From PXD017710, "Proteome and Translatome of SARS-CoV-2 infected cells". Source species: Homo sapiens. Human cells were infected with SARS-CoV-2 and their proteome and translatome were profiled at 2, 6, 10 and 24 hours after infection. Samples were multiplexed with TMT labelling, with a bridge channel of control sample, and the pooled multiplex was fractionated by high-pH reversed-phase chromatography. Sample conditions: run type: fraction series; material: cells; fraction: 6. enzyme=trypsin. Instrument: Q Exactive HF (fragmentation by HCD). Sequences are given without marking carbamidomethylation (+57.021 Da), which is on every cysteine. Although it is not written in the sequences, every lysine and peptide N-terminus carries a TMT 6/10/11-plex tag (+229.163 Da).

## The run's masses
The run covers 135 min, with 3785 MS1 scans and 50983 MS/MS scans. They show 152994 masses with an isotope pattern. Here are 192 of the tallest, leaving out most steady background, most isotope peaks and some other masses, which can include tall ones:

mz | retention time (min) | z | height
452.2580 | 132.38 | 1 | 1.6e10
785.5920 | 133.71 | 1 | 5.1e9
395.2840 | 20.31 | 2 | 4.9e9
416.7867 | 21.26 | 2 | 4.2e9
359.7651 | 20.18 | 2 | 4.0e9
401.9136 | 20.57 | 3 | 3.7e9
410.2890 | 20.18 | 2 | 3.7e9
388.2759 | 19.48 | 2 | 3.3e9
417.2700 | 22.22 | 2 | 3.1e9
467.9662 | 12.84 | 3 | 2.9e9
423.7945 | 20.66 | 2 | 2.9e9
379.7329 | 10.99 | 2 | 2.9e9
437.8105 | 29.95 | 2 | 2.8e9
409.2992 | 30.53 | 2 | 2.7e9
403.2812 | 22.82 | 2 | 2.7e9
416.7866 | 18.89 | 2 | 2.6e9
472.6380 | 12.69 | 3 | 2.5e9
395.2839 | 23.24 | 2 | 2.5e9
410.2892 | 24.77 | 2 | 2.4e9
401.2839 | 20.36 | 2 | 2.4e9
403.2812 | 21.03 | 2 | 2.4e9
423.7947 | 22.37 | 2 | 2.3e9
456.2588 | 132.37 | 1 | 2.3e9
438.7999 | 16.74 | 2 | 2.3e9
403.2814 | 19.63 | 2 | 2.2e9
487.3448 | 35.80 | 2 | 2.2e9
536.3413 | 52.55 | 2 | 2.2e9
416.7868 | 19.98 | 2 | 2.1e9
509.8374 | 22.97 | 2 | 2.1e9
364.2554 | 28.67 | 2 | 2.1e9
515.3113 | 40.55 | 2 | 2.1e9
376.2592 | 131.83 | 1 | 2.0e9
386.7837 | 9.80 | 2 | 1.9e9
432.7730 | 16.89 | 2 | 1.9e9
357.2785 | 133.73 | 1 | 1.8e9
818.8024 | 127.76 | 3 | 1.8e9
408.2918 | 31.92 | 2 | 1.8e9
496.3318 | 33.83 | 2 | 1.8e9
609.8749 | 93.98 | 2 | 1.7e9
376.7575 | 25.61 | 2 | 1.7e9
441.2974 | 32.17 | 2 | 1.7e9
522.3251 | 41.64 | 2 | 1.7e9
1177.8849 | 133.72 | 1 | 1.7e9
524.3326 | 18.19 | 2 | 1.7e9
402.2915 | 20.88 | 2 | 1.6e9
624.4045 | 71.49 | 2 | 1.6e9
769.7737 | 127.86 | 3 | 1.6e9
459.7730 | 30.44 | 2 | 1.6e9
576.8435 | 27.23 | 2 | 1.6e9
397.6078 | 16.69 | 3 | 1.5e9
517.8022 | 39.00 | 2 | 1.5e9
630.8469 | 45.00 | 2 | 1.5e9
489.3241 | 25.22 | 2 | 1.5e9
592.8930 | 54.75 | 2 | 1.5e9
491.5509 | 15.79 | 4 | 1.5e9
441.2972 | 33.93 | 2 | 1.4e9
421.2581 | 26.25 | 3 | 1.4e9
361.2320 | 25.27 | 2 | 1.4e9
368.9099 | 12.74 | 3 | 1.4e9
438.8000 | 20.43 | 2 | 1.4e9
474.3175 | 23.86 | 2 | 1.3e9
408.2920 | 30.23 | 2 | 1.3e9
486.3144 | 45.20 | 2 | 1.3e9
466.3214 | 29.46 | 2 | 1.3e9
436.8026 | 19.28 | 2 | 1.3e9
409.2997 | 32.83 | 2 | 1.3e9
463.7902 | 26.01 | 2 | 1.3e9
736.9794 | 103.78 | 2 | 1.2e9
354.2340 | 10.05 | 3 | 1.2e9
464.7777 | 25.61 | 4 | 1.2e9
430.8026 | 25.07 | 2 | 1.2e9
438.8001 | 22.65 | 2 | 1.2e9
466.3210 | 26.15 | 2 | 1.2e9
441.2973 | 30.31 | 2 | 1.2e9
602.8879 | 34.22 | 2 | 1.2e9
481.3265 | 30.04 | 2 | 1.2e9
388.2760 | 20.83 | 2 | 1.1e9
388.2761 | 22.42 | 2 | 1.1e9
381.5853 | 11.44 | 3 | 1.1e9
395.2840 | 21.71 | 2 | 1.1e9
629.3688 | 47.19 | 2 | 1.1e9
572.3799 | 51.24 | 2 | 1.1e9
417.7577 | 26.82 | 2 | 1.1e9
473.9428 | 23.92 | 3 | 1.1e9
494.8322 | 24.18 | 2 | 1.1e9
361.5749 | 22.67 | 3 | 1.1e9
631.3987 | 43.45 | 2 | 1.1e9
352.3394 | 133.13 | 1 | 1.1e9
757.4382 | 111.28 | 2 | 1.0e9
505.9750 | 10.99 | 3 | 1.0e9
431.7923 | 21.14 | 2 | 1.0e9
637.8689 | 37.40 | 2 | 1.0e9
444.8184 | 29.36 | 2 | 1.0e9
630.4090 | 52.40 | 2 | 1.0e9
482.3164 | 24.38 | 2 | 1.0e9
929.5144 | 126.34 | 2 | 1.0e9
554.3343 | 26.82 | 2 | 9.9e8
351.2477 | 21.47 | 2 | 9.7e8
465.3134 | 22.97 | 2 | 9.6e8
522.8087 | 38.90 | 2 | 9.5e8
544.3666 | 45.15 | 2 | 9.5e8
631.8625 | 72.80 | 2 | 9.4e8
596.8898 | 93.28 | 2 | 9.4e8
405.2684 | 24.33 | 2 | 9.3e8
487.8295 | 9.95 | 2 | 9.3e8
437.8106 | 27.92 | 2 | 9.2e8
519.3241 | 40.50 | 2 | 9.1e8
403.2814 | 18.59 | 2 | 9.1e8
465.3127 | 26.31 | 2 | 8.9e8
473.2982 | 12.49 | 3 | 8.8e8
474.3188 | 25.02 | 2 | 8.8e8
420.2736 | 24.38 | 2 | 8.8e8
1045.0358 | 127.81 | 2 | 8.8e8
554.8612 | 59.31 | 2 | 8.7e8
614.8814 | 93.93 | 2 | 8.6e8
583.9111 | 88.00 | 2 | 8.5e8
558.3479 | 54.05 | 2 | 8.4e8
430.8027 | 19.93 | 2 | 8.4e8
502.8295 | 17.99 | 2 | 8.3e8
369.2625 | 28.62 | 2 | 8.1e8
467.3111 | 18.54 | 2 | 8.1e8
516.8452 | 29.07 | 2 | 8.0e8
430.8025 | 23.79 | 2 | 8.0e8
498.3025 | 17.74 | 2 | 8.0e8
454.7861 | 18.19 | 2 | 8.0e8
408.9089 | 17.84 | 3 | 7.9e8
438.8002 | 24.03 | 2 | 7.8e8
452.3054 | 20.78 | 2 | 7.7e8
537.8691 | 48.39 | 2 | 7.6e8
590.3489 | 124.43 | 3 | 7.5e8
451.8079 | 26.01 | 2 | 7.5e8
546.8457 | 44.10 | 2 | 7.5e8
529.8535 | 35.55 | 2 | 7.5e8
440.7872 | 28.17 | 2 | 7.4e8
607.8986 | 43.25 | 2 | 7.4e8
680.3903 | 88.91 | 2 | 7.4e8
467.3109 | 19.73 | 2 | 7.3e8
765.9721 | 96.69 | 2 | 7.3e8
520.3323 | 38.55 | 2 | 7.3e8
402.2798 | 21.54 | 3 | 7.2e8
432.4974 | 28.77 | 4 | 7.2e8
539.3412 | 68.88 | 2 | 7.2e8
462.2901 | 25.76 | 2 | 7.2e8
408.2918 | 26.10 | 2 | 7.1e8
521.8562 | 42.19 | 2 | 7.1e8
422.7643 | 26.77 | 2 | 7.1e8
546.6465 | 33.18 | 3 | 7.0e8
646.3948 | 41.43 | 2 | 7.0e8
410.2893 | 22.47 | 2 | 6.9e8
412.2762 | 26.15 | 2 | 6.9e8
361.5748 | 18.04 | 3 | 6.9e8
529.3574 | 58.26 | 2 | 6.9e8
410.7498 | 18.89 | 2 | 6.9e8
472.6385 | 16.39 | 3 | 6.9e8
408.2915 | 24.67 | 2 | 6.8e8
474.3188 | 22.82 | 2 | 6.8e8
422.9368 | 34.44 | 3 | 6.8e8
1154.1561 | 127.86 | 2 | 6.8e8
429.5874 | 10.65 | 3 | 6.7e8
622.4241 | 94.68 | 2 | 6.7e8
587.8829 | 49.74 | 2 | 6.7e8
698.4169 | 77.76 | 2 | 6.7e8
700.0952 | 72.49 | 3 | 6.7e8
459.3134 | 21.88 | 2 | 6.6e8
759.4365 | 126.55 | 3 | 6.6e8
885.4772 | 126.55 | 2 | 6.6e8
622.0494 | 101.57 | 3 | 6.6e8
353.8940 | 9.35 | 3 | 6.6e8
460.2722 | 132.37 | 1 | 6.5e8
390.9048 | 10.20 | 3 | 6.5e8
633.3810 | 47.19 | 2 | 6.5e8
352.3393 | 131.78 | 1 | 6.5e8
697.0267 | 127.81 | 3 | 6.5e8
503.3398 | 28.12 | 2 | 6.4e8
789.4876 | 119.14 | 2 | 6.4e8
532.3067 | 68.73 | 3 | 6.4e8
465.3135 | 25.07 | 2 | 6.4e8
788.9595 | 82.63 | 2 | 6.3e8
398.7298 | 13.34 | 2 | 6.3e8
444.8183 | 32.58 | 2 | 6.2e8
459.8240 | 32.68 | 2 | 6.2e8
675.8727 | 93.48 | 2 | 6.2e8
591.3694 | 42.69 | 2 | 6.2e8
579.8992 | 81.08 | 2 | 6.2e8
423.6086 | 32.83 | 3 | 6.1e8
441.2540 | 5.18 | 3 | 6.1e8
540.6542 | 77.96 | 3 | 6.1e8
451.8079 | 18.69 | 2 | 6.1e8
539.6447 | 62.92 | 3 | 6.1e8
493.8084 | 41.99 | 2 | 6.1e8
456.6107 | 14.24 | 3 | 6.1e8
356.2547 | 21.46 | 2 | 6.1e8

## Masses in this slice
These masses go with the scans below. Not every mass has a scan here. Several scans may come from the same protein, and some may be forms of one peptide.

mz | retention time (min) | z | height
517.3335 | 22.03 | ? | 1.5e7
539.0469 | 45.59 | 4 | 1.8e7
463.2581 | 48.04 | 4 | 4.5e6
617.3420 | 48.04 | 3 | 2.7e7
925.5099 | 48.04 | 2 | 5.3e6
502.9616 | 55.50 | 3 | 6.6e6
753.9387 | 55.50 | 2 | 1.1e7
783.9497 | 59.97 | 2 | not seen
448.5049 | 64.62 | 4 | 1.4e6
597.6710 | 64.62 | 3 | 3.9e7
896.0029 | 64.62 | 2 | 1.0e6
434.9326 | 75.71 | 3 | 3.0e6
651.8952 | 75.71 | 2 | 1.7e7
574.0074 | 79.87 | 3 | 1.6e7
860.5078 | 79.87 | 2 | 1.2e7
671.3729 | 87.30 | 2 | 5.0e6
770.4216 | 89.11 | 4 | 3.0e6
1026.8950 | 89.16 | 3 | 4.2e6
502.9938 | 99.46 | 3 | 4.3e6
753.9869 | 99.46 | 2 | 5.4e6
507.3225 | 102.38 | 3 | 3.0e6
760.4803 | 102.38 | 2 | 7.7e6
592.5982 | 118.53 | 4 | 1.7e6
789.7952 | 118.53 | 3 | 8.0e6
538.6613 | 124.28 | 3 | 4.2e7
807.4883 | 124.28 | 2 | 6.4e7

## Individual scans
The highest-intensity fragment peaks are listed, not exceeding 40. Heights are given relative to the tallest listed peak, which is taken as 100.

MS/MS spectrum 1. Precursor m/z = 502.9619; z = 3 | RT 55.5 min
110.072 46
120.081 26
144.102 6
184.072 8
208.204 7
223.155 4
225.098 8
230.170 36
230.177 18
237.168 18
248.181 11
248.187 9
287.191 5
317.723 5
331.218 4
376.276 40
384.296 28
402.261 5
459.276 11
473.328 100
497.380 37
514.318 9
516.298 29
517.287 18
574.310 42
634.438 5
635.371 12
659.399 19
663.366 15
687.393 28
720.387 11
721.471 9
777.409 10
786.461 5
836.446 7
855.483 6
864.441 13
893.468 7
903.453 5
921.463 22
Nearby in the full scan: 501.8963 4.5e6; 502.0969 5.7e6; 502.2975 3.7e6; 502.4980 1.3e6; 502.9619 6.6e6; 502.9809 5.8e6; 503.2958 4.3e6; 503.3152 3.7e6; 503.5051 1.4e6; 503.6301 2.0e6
Interpretation: TQGFGGSGIPK
Confidence in the match: confident
Runners-up: nothing close
Peak annotations:
473.328,y2
376.276,y1
230.170,intact tag
516.298,b3
120.081,imm(F)
921.463,b8
237.168,y2(2+)
663.366,b4
864.441,b7
635.371,a4
459.276,b2
720.387,b5
777.409,b6
836.446,a7
893.468,a8
903.453,b8-H2O
331.218,b1

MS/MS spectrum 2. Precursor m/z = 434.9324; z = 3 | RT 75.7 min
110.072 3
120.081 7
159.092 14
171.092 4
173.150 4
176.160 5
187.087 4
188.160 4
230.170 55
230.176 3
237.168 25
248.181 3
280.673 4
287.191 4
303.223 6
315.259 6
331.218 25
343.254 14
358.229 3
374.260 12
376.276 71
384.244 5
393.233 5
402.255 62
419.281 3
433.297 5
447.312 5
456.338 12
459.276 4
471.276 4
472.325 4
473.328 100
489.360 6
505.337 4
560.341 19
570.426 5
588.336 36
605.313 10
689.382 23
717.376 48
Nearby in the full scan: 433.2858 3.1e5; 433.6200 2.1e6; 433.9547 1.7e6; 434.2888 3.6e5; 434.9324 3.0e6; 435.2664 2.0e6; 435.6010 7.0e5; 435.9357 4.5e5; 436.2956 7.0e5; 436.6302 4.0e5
Interpretation: TAWELPK
Confidence in the match: confident
Runners-up: nothing close
Peak annotations:
473.328,y2
376.276,y1
402.255,b2
230.170,intact tag
717.376,b4
588.336,b3
237.168,y2(2+)
331.218,b1
689.382,a4
560.341,a3
159.092,imm(W)
374.260,a2
303.223,a1
384.244,b2-H2O
358.229,y4(2+)

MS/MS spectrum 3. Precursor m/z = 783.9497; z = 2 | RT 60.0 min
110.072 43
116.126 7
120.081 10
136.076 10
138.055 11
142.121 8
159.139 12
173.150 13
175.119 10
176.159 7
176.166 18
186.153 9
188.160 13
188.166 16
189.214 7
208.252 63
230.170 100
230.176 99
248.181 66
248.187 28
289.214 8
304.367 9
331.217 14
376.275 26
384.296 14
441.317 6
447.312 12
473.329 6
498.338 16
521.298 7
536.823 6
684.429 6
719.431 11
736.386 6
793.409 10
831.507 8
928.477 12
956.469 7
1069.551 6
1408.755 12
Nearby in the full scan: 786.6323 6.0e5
Interpretation: unidentified

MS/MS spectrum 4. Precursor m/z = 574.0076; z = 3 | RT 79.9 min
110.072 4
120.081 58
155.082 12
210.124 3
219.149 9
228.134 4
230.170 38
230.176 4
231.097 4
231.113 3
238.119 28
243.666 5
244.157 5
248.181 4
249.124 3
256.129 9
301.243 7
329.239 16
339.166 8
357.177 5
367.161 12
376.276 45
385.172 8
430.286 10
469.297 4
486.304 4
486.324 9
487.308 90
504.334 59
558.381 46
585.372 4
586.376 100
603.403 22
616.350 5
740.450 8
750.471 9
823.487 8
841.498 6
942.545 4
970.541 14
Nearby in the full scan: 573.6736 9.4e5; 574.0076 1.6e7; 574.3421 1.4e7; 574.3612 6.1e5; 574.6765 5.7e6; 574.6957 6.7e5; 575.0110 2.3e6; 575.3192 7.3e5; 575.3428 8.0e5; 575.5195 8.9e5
Interpretation: VTGVPGTEFVQK
Confidence in the match: confident
Runners-up: nothing close
Peak annotations:
586.376,b4
487.308,b3
504.334,y2
120.081,imm(F)
558.381,a4
376.276,y1
230.170,intact tag
238.119,PGT-H2O internal
603.403,y3
329.239,b1
970.541,b8
155.082,PG internal
430.286,b2
256.129,PGT internal
486.324,y2-H2O
750.471,y4
740.450,b6
823.487,b7-H2O
385.172,PGTE internal
301.243,a1
841.498,b7
244.157,y2-NH3(2+)
228.134,VQ internal
231.097,TE internal
942.545,a8
469.297,b3-H2O

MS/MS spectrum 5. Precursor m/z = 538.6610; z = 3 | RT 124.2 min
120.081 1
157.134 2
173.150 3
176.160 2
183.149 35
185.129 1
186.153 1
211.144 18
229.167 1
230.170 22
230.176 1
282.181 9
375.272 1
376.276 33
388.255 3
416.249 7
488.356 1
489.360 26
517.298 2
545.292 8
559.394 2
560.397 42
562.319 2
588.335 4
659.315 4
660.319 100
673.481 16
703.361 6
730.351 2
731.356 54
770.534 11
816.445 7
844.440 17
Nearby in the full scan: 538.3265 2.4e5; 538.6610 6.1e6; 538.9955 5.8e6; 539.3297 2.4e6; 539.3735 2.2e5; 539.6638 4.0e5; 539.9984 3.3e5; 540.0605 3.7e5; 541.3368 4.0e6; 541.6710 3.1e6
Interpretation: WEDAIPLALK
Confidence in the match: confident
Runners-up: nothing close
Peak annotations:
660.319,b3
731.356,b4
560.397,y3
183.149,IP-CO internal
376.276,y1
489.360,y2
230.170,intact tag
211.144,IP internal
844.440,b5
673.481,y4
770.534,y5
282.181,AIP internal
545.292,b2
416.249,b1
816.445,a5
703.361,a4
388.255,a1
157.134,AI-CO internal
517.298,a2
185.129,AI internal

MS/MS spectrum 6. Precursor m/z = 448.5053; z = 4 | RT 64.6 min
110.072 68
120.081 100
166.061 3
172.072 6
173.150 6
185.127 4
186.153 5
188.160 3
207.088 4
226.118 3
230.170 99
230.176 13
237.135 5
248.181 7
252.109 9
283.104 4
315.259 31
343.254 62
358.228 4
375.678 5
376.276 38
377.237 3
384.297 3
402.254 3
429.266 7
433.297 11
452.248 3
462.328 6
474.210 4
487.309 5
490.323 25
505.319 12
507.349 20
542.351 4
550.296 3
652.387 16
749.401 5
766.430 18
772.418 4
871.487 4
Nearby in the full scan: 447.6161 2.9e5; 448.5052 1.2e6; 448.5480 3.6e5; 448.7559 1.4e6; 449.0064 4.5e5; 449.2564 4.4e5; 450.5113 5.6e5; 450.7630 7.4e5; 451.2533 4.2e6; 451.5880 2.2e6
Interpretation: IFQGNVHNFEK
Confidence in the match: confident
Runners-up: nothing close
Peak annotations:
120.081,imm(F)
230.170,intact tag
110.072,imm(H)
343.254,b1
376.276,y1
315.259,a1
490.323,b2
766.430,y4
652.387,y3
505.319,y2
252.109,HN internal
462.328,a2
172.072,GN internal
487.309,y2-H2O
237.135,VH internal
749.401,y4-NH3
871.487,b6-NH3
772.418,b5-NH3
452.248,y5(2+)
550.296,y7-NH3(2+)

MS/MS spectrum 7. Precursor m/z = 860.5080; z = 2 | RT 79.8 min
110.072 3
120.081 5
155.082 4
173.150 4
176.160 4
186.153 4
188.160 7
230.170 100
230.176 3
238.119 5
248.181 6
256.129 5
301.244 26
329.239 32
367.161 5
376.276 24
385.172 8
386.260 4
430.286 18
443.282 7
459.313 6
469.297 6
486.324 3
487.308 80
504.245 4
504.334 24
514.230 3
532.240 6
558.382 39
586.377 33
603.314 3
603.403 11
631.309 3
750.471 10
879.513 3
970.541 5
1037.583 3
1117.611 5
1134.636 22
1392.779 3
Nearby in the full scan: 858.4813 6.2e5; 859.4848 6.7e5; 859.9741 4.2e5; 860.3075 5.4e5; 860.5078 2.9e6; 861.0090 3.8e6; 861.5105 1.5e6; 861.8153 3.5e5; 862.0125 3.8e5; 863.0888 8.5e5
The same neutral mass as scan 4, at another charge and at about the same time. The peaks in common include scan 4's b2, b3, b4, b8, y1, y2, y3 and y4.
Interpretation: VTGVPGTEFVQK
Confidence in the match: confident
Runners-up: nothing close
Peak annotations:
230.170,intact tag
487.308,b3
558.382,a4
586.377,b4
329.239,b1
301.244,a1
376.276,y1
504.334,y2
1134.636,y8
430.286,b2
603.403,y3
750.471,y4
385.172,PGTE internal
469.297,b3-H2O
532.240,PGTEF internal
459.313,a3
1117.611,b9
238.119,PGT-H2O internal
120.081,imm(F)
256.129,PGT internal
970.541,b8
504.245,EFVQ internal
155.082,PG internal
486.324,y2-H2O
631.309,PGTEFV internal
1037.583,y7
879.513,y5

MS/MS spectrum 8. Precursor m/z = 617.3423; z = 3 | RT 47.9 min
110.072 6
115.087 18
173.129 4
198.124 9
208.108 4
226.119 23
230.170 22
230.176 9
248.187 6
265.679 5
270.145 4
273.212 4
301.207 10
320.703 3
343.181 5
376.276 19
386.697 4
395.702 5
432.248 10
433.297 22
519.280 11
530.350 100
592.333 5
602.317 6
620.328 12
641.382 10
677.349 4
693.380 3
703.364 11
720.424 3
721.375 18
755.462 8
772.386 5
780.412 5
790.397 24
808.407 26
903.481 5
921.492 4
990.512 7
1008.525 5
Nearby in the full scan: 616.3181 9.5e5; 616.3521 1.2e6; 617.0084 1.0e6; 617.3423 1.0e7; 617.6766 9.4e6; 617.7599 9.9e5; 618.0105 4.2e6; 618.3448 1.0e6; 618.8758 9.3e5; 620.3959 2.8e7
Interpretation: AMSTTSISSPQPGK
Confidence in the match: confident
Runners-up: nothing close
Peak annotations:
530.350,y3
808.407,b6
790.397,b6-H2O
226.119,PQ internal
433.297,y2
230.170,intact tag
376.276,y1
721.375,b5
620.328,b4
703.364,b5-H2O
519.280,b3
301.207,b1
432.248,b2
641.382,y4-NH3
198.124,PQ-CO internal
755.462,y5
990.512,b8-H2O
602.317,b4-H2O
265.679,y3(2+)
780.412,a6
1008.525,b8
903.481,b7-H2O
592.333,a4
921.492,b7
273.212,a1
693.380,a5

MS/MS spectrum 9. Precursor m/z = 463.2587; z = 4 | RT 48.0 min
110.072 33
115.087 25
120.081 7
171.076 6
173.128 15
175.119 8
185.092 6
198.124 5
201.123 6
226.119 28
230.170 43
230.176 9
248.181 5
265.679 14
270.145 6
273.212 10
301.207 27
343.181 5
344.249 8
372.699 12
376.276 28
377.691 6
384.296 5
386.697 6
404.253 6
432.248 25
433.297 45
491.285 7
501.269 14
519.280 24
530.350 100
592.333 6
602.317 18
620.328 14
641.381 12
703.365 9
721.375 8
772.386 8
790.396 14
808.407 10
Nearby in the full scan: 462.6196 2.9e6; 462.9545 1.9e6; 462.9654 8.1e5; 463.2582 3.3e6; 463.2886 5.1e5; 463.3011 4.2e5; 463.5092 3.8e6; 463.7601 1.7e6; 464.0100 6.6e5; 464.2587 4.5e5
Same neutral mass as scan 8, at another charge and at about the same time. The peaks in common include that scan's b3, b4, b5, b6, y1, y2, y3 and y3(2+).
Interpretation: AMSTTSISSPQPGK
Confidence in the match: confident
Runners-up: nothing close
Peak annotations:
530.350,y3
433.297,y2
230.170,intact tag
376.276,y1
226.119,PQ internal
301.207,b1
432.248,b2
519.280,b3
602.317,b4-H2O
173.128,SI-CO internal
790.396,b6-H2O
501.269,b3-H2O
265.679,y3(2+)
620.328,b4
641.381,y4-NH3
808.407,b6
273.212,a1
703.365,b5-H2O
721.375,b5
491.285,a3
592.333,a4
201.123,SI internal
404.253,a2
185.092,SP internal
198.124,PQ-CO internal

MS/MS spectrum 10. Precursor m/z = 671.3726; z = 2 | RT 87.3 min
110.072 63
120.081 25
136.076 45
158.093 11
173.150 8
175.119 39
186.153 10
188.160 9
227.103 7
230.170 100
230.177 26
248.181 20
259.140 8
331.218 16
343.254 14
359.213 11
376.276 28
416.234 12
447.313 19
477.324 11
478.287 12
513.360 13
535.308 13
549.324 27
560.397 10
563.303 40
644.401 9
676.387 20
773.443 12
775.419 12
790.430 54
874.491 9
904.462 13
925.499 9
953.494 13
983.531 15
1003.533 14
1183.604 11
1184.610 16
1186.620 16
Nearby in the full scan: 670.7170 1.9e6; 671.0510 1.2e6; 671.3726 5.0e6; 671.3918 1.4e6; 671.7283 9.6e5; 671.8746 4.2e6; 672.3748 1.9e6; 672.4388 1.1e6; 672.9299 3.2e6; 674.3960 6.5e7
Interpretation: EGFINYLTR
Confidence in the match: confident
Runners-up: nothing close
Peak annotations:
230.170,intact tag
790.430,b5
136.076,imm(Y)
563.303,b3
175.119,y1
120.081,imm(F)
676.387,b4
331.218,a1
983.531,y8
953.494,b6
535.308,a3
416.234,b2
359.213,b1
158.093,y1-NH3
925.499,a6
259.140,y2-NH3

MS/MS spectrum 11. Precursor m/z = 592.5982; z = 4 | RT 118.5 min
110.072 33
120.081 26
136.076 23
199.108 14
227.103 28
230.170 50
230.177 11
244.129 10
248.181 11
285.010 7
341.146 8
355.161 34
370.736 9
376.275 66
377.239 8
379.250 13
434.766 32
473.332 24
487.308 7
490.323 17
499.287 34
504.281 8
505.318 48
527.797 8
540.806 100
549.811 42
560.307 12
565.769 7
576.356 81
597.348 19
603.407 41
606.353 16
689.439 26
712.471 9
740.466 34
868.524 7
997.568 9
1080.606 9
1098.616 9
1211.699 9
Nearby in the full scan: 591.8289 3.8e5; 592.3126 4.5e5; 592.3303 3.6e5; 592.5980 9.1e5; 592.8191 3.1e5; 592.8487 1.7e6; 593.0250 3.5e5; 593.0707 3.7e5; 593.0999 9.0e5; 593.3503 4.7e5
Interpretation: FLLHQETLPEQLLAEK
Confidence in the match: confident
Runners-up: nothing close
Peak annotations:
540.806,b7-H2O(2+)
576.356,y3
376.275,y1
230.170,intact tag
505.318,y2
549.811,b7(2+)
603.407,b3
355.161,PEQ internal
499.287,b6(2+)
740.466,b4
110.072,imm(H)
434.766,b5(2+)
227.103,PE internal
120.081,imm(F)
689.439,y4
597.348,b8-H2O(2+)
490.323,b2
606.353,b8(2+)
199.108,PE-CO internal
1211.699,b8
997.568,b6
1098.616,b7
712.471,a4
370.736,b4(2+)
1080.606,b7-H2O
377.239,b1
487.308,y2-H2O
868.524,b5

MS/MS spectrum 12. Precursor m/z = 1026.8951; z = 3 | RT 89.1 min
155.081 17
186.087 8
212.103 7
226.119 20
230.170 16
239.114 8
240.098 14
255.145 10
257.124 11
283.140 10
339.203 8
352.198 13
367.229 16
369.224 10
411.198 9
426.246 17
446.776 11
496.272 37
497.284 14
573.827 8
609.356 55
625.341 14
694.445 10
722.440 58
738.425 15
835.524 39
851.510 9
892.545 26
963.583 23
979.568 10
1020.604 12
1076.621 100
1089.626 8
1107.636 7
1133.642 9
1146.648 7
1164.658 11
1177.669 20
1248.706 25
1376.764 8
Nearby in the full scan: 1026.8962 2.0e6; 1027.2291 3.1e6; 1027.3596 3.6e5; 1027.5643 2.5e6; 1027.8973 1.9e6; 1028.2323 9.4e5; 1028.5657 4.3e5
Interpretation: HELLLGAGSGPGAGQQQATPGALLQAGPPR
Confidence in the match: confident
Runners-up: nothing close
Peak annotations:
1076.621,y11
722.440,b4
609.356,b3
835.524,b5
496.272,b2
892.545,b6
1248.706,y13
963.583,b7
1177.669,y12
226.119,PGA internal
155.081,GP internal
426.246,y4
230.170,intact tag
367.229,b1
738.425,y7
625.341,y6
497.284,y5
352.198,y3-NH3
1020.604,b8
1164.658,b10
446.776,b6(2+)
257.124,QQ internal
694.445,a4
979.568,y10
283.140,GPGA internal
369.224,y3
255.145,y2-NH3
411.198,PGAGQ internal
851.510,y8
1089.626,b9-H2O
186.087,GQ internal
573.827,b10-H2O(2+)
339.203,PGAL internal
1376.764,y14
1146.648,b10-H2O
212.103,GPG internal
1107.636,b9

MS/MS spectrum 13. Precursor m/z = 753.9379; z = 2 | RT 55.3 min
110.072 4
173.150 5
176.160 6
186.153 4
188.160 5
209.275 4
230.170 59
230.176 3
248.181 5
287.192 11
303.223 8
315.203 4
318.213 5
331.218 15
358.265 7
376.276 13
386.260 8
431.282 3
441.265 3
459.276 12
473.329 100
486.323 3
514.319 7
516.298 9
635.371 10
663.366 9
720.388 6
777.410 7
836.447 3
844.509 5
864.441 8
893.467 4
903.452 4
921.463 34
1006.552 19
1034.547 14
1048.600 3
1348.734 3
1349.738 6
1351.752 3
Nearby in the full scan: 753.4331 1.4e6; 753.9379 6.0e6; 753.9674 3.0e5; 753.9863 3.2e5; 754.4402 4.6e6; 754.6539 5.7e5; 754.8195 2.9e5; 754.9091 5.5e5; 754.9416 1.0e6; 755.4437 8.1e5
The same neutral mass as scan 1, in a different charge state and at about the same time. Recurring here: scan 1's b3, b4, b5, b6, b7, b8, y1 and y2.
Interpretation: TQGFGGSGIPK
Confidence in the match: confident
Runners-up: nothing close
Peak annotations:
473.329,y2
230.170,intact tag
921.463,b8
1006.552,a9
331.218,b1
1034.547,b9
376.276,y1
459.276,b2
635.371,a4
663.366,b4
516.298,b3
864.441,b7
303.223,a1
358.265,y1-H2O
777.410,b6
720.388,b5
844.509,y7
903.452,b8-H2O
893.467,a8
431.282,a2
836.447,a7
441.265,b2-H2O
1048.600,y9

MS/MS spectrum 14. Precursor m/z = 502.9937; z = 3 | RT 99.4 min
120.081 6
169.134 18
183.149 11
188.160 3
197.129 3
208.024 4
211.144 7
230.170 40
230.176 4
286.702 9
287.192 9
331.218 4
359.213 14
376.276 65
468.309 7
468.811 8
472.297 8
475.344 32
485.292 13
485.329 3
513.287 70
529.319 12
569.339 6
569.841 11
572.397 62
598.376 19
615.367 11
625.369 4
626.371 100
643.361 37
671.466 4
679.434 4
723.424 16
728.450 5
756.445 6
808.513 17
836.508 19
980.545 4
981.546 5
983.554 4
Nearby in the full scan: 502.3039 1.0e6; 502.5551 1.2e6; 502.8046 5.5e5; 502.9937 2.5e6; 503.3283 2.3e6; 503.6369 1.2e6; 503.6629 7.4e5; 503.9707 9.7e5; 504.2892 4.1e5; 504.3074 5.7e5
Interpretation: GPELPLVPVK
Confidence in the match: confident
Runners-up: nothing close
Peak annotations:
626.371,b4
513.287,b3
376.276,y1
572.397,y3
230.170,intact tag
475.344,y2
836.508,b6
598.376,a4
169.134,VP-CO internal
808.513,a6
723.424,b5
485.292,a3
183.149,LP-CO internal
286.702,y3(2+)
287.192,b1
211.144,LP internal
671.466,y4
197.129,VP internal

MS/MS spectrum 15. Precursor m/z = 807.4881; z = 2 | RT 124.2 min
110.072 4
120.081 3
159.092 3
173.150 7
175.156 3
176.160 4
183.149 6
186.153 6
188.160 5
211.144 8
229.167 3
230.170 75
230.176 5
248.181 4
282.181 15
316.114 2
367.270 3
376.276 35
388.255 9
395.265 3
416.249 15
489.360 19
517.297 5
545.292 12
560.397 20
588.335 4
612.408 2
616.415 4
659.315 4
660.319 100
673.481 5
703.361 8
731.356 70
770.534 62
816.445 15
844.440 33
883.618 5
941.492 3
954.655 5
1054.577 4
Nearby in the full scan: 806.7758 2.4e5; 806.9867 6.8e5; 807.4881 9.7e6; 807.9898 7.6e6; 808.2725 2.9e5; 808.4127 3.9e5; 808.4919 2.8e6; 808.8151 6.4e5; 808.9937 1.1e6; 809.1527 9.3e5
The same neutral mass as scan 5, at another charge and at about the same time. The peaks in common include that scan's b3, b4, b5, y1, y2, y3, y4 and y5.
Interpretation: WEDAIPLALK
Confidence in the match: confident
Runners-up: nothing close
Peak annotations:
660.319,b3
230.170,intact tag
731.356,b4
770.534,y5
376.276,y1
844.440,b5
560.397,y3
489.360,y2
416.249,b1
816.445,a5
282.181,AIP internal
545.292,b2
388.255,a1
211.144,IP internal
703.361,a4
183.149,IP-CO internal
954.655,y7
517.297,a2
883.618,y6
673.481,y4
1054.577,b7
395.265,AIPL internal
941.492,b6
159.092,imm(W)
316.114,EDA internal

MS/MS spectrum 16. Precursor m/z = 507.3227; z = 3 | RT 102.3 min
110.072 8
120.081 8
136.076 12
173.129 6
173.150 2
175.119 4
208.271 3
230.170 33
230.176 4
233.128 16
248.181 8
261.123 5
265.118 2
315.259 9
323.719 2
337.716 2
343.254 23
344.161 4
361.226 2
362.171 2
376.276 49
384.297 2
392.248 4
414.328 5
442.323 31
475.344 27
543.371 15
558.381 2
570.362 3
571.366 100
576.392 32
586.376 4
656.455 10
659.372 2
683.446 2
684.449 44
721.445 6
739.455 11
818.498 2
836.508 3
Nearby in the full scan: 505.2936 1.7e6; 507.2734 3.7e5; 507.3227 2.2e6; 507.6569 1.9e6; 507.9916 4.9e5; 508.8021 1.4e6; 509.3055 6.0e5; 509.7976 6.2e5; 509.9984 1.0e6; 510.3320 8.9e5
Interpretation: LVELPYTVK
Confidence in the match: confident
Runners-up: nothing close
Peak annotations:
571.366,b3
376.276,y1
684.449,b4
230.170,intact tag
576.392,y3
442.323,b2
475.344,y2
343.254,b1
233.128,PY-CO internal
543.371,a3
136.076,imm(Y)
739.455,y4
656.455,a4
315.259,a1
721.445,y4-H2O
261.123,PY internal
414.328,a2
344.161,PYT-H2O internal
836.508,y5
558.381,y3-H2O
265.118,YT internal
818.498,y5-H2O
362.171,PYT internal
361.226,y4-H2O(2+)

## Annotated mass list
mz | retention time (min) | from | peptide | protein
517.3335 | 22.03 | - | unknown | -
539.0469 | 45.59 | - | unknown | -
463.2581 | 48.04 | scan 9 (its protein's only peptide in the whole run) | AMSTTSISSPQPGK | DBNL (rests on one peptide)
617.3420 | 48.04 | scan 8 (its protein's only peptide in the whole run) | AMSTTSISSPQPGK | DBNL (rests on one peptide)
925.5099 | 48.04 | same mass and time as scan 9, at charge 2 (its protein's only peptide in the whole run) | AMSTTSISSPQPGK | DBNL (rests on one peptide)
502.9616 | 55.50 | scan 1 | TQGFGGSGIPK | SPINT1
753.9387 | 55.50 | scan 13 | TQGFGGSGIPK | SPINT1
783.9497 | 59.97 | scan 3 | unknown | -
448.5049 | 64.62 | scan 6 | IFQGNVHNFEK | SNRNP40
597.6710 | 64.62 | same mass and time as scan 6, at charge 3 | IFQGNVHNFEK | SNRNP40
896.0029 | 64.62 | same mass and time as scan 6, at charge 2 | IFQGNVHNFEK | SNRNP40
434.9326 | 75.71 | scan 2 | TAWELPK | MAPK13
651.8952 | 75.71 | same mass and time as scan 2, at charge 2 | TAWELPK | MAPK13
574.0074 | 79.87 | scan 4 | VTGVPGTEFVQK | MAPK13
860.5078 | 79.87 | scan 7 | VTGVPGTEFVQK | MAPK13
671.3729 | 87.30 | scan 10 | EGFINYLTR | SPINT1
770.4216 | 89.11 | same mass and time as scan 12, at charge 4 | HELLLGAGSGPGAGQQQATPGALLQAGPPR | SNRNP40
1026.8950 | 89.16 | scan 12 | HELLLGAGSGPGAGQQQATPGALLQAGPPR | SNRNP40
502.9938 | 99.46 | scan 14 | GPELPLVPVK | SNRNP40
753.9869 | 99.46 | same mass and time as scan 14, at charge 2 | GPELPLVPVK | SNRNP40
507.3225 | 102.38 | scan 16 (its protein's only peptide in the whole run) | LVELPYTVK | OSGEP (rests on one peptide)
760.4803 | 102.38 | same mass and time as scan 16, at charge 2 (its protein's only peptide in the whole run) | LVELPYTVK | OSGEP (rests on one peptide)
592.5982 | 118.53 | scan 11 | FLLHQETLPEQLLAEK | NUP133
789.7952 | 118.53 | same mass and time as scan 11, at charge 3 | FLLHQETLPEQLLAEK | NUP133
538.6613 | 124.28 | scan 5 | WEDAIPLALK | LTA4H
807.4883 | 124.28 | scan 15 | WEDAIPLALK | LTA4H

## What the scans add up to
- Scans 1, 10 and 13: 2 peptides of Kunitz-type protease inhibitor 1 (SPINT1, O43278). These scans cover residues 135-143 and 154-164 of its 529 residues.
- Scans 2, 4 and 7: 2 peptides of Mitogen-activated protein kinase 13 (MAPK13, O15264). These scans cover residues 17-23 and 238-249 of its 365 residues.
- Scans 6, 12 and 14: 3 peptides of U5 small nuclear ribonucleoprotein 40 kDa protein (SNRNP40, Q96DI7). These scans cover residues 9-18, 22-51 and 276-286 of its 357 residues.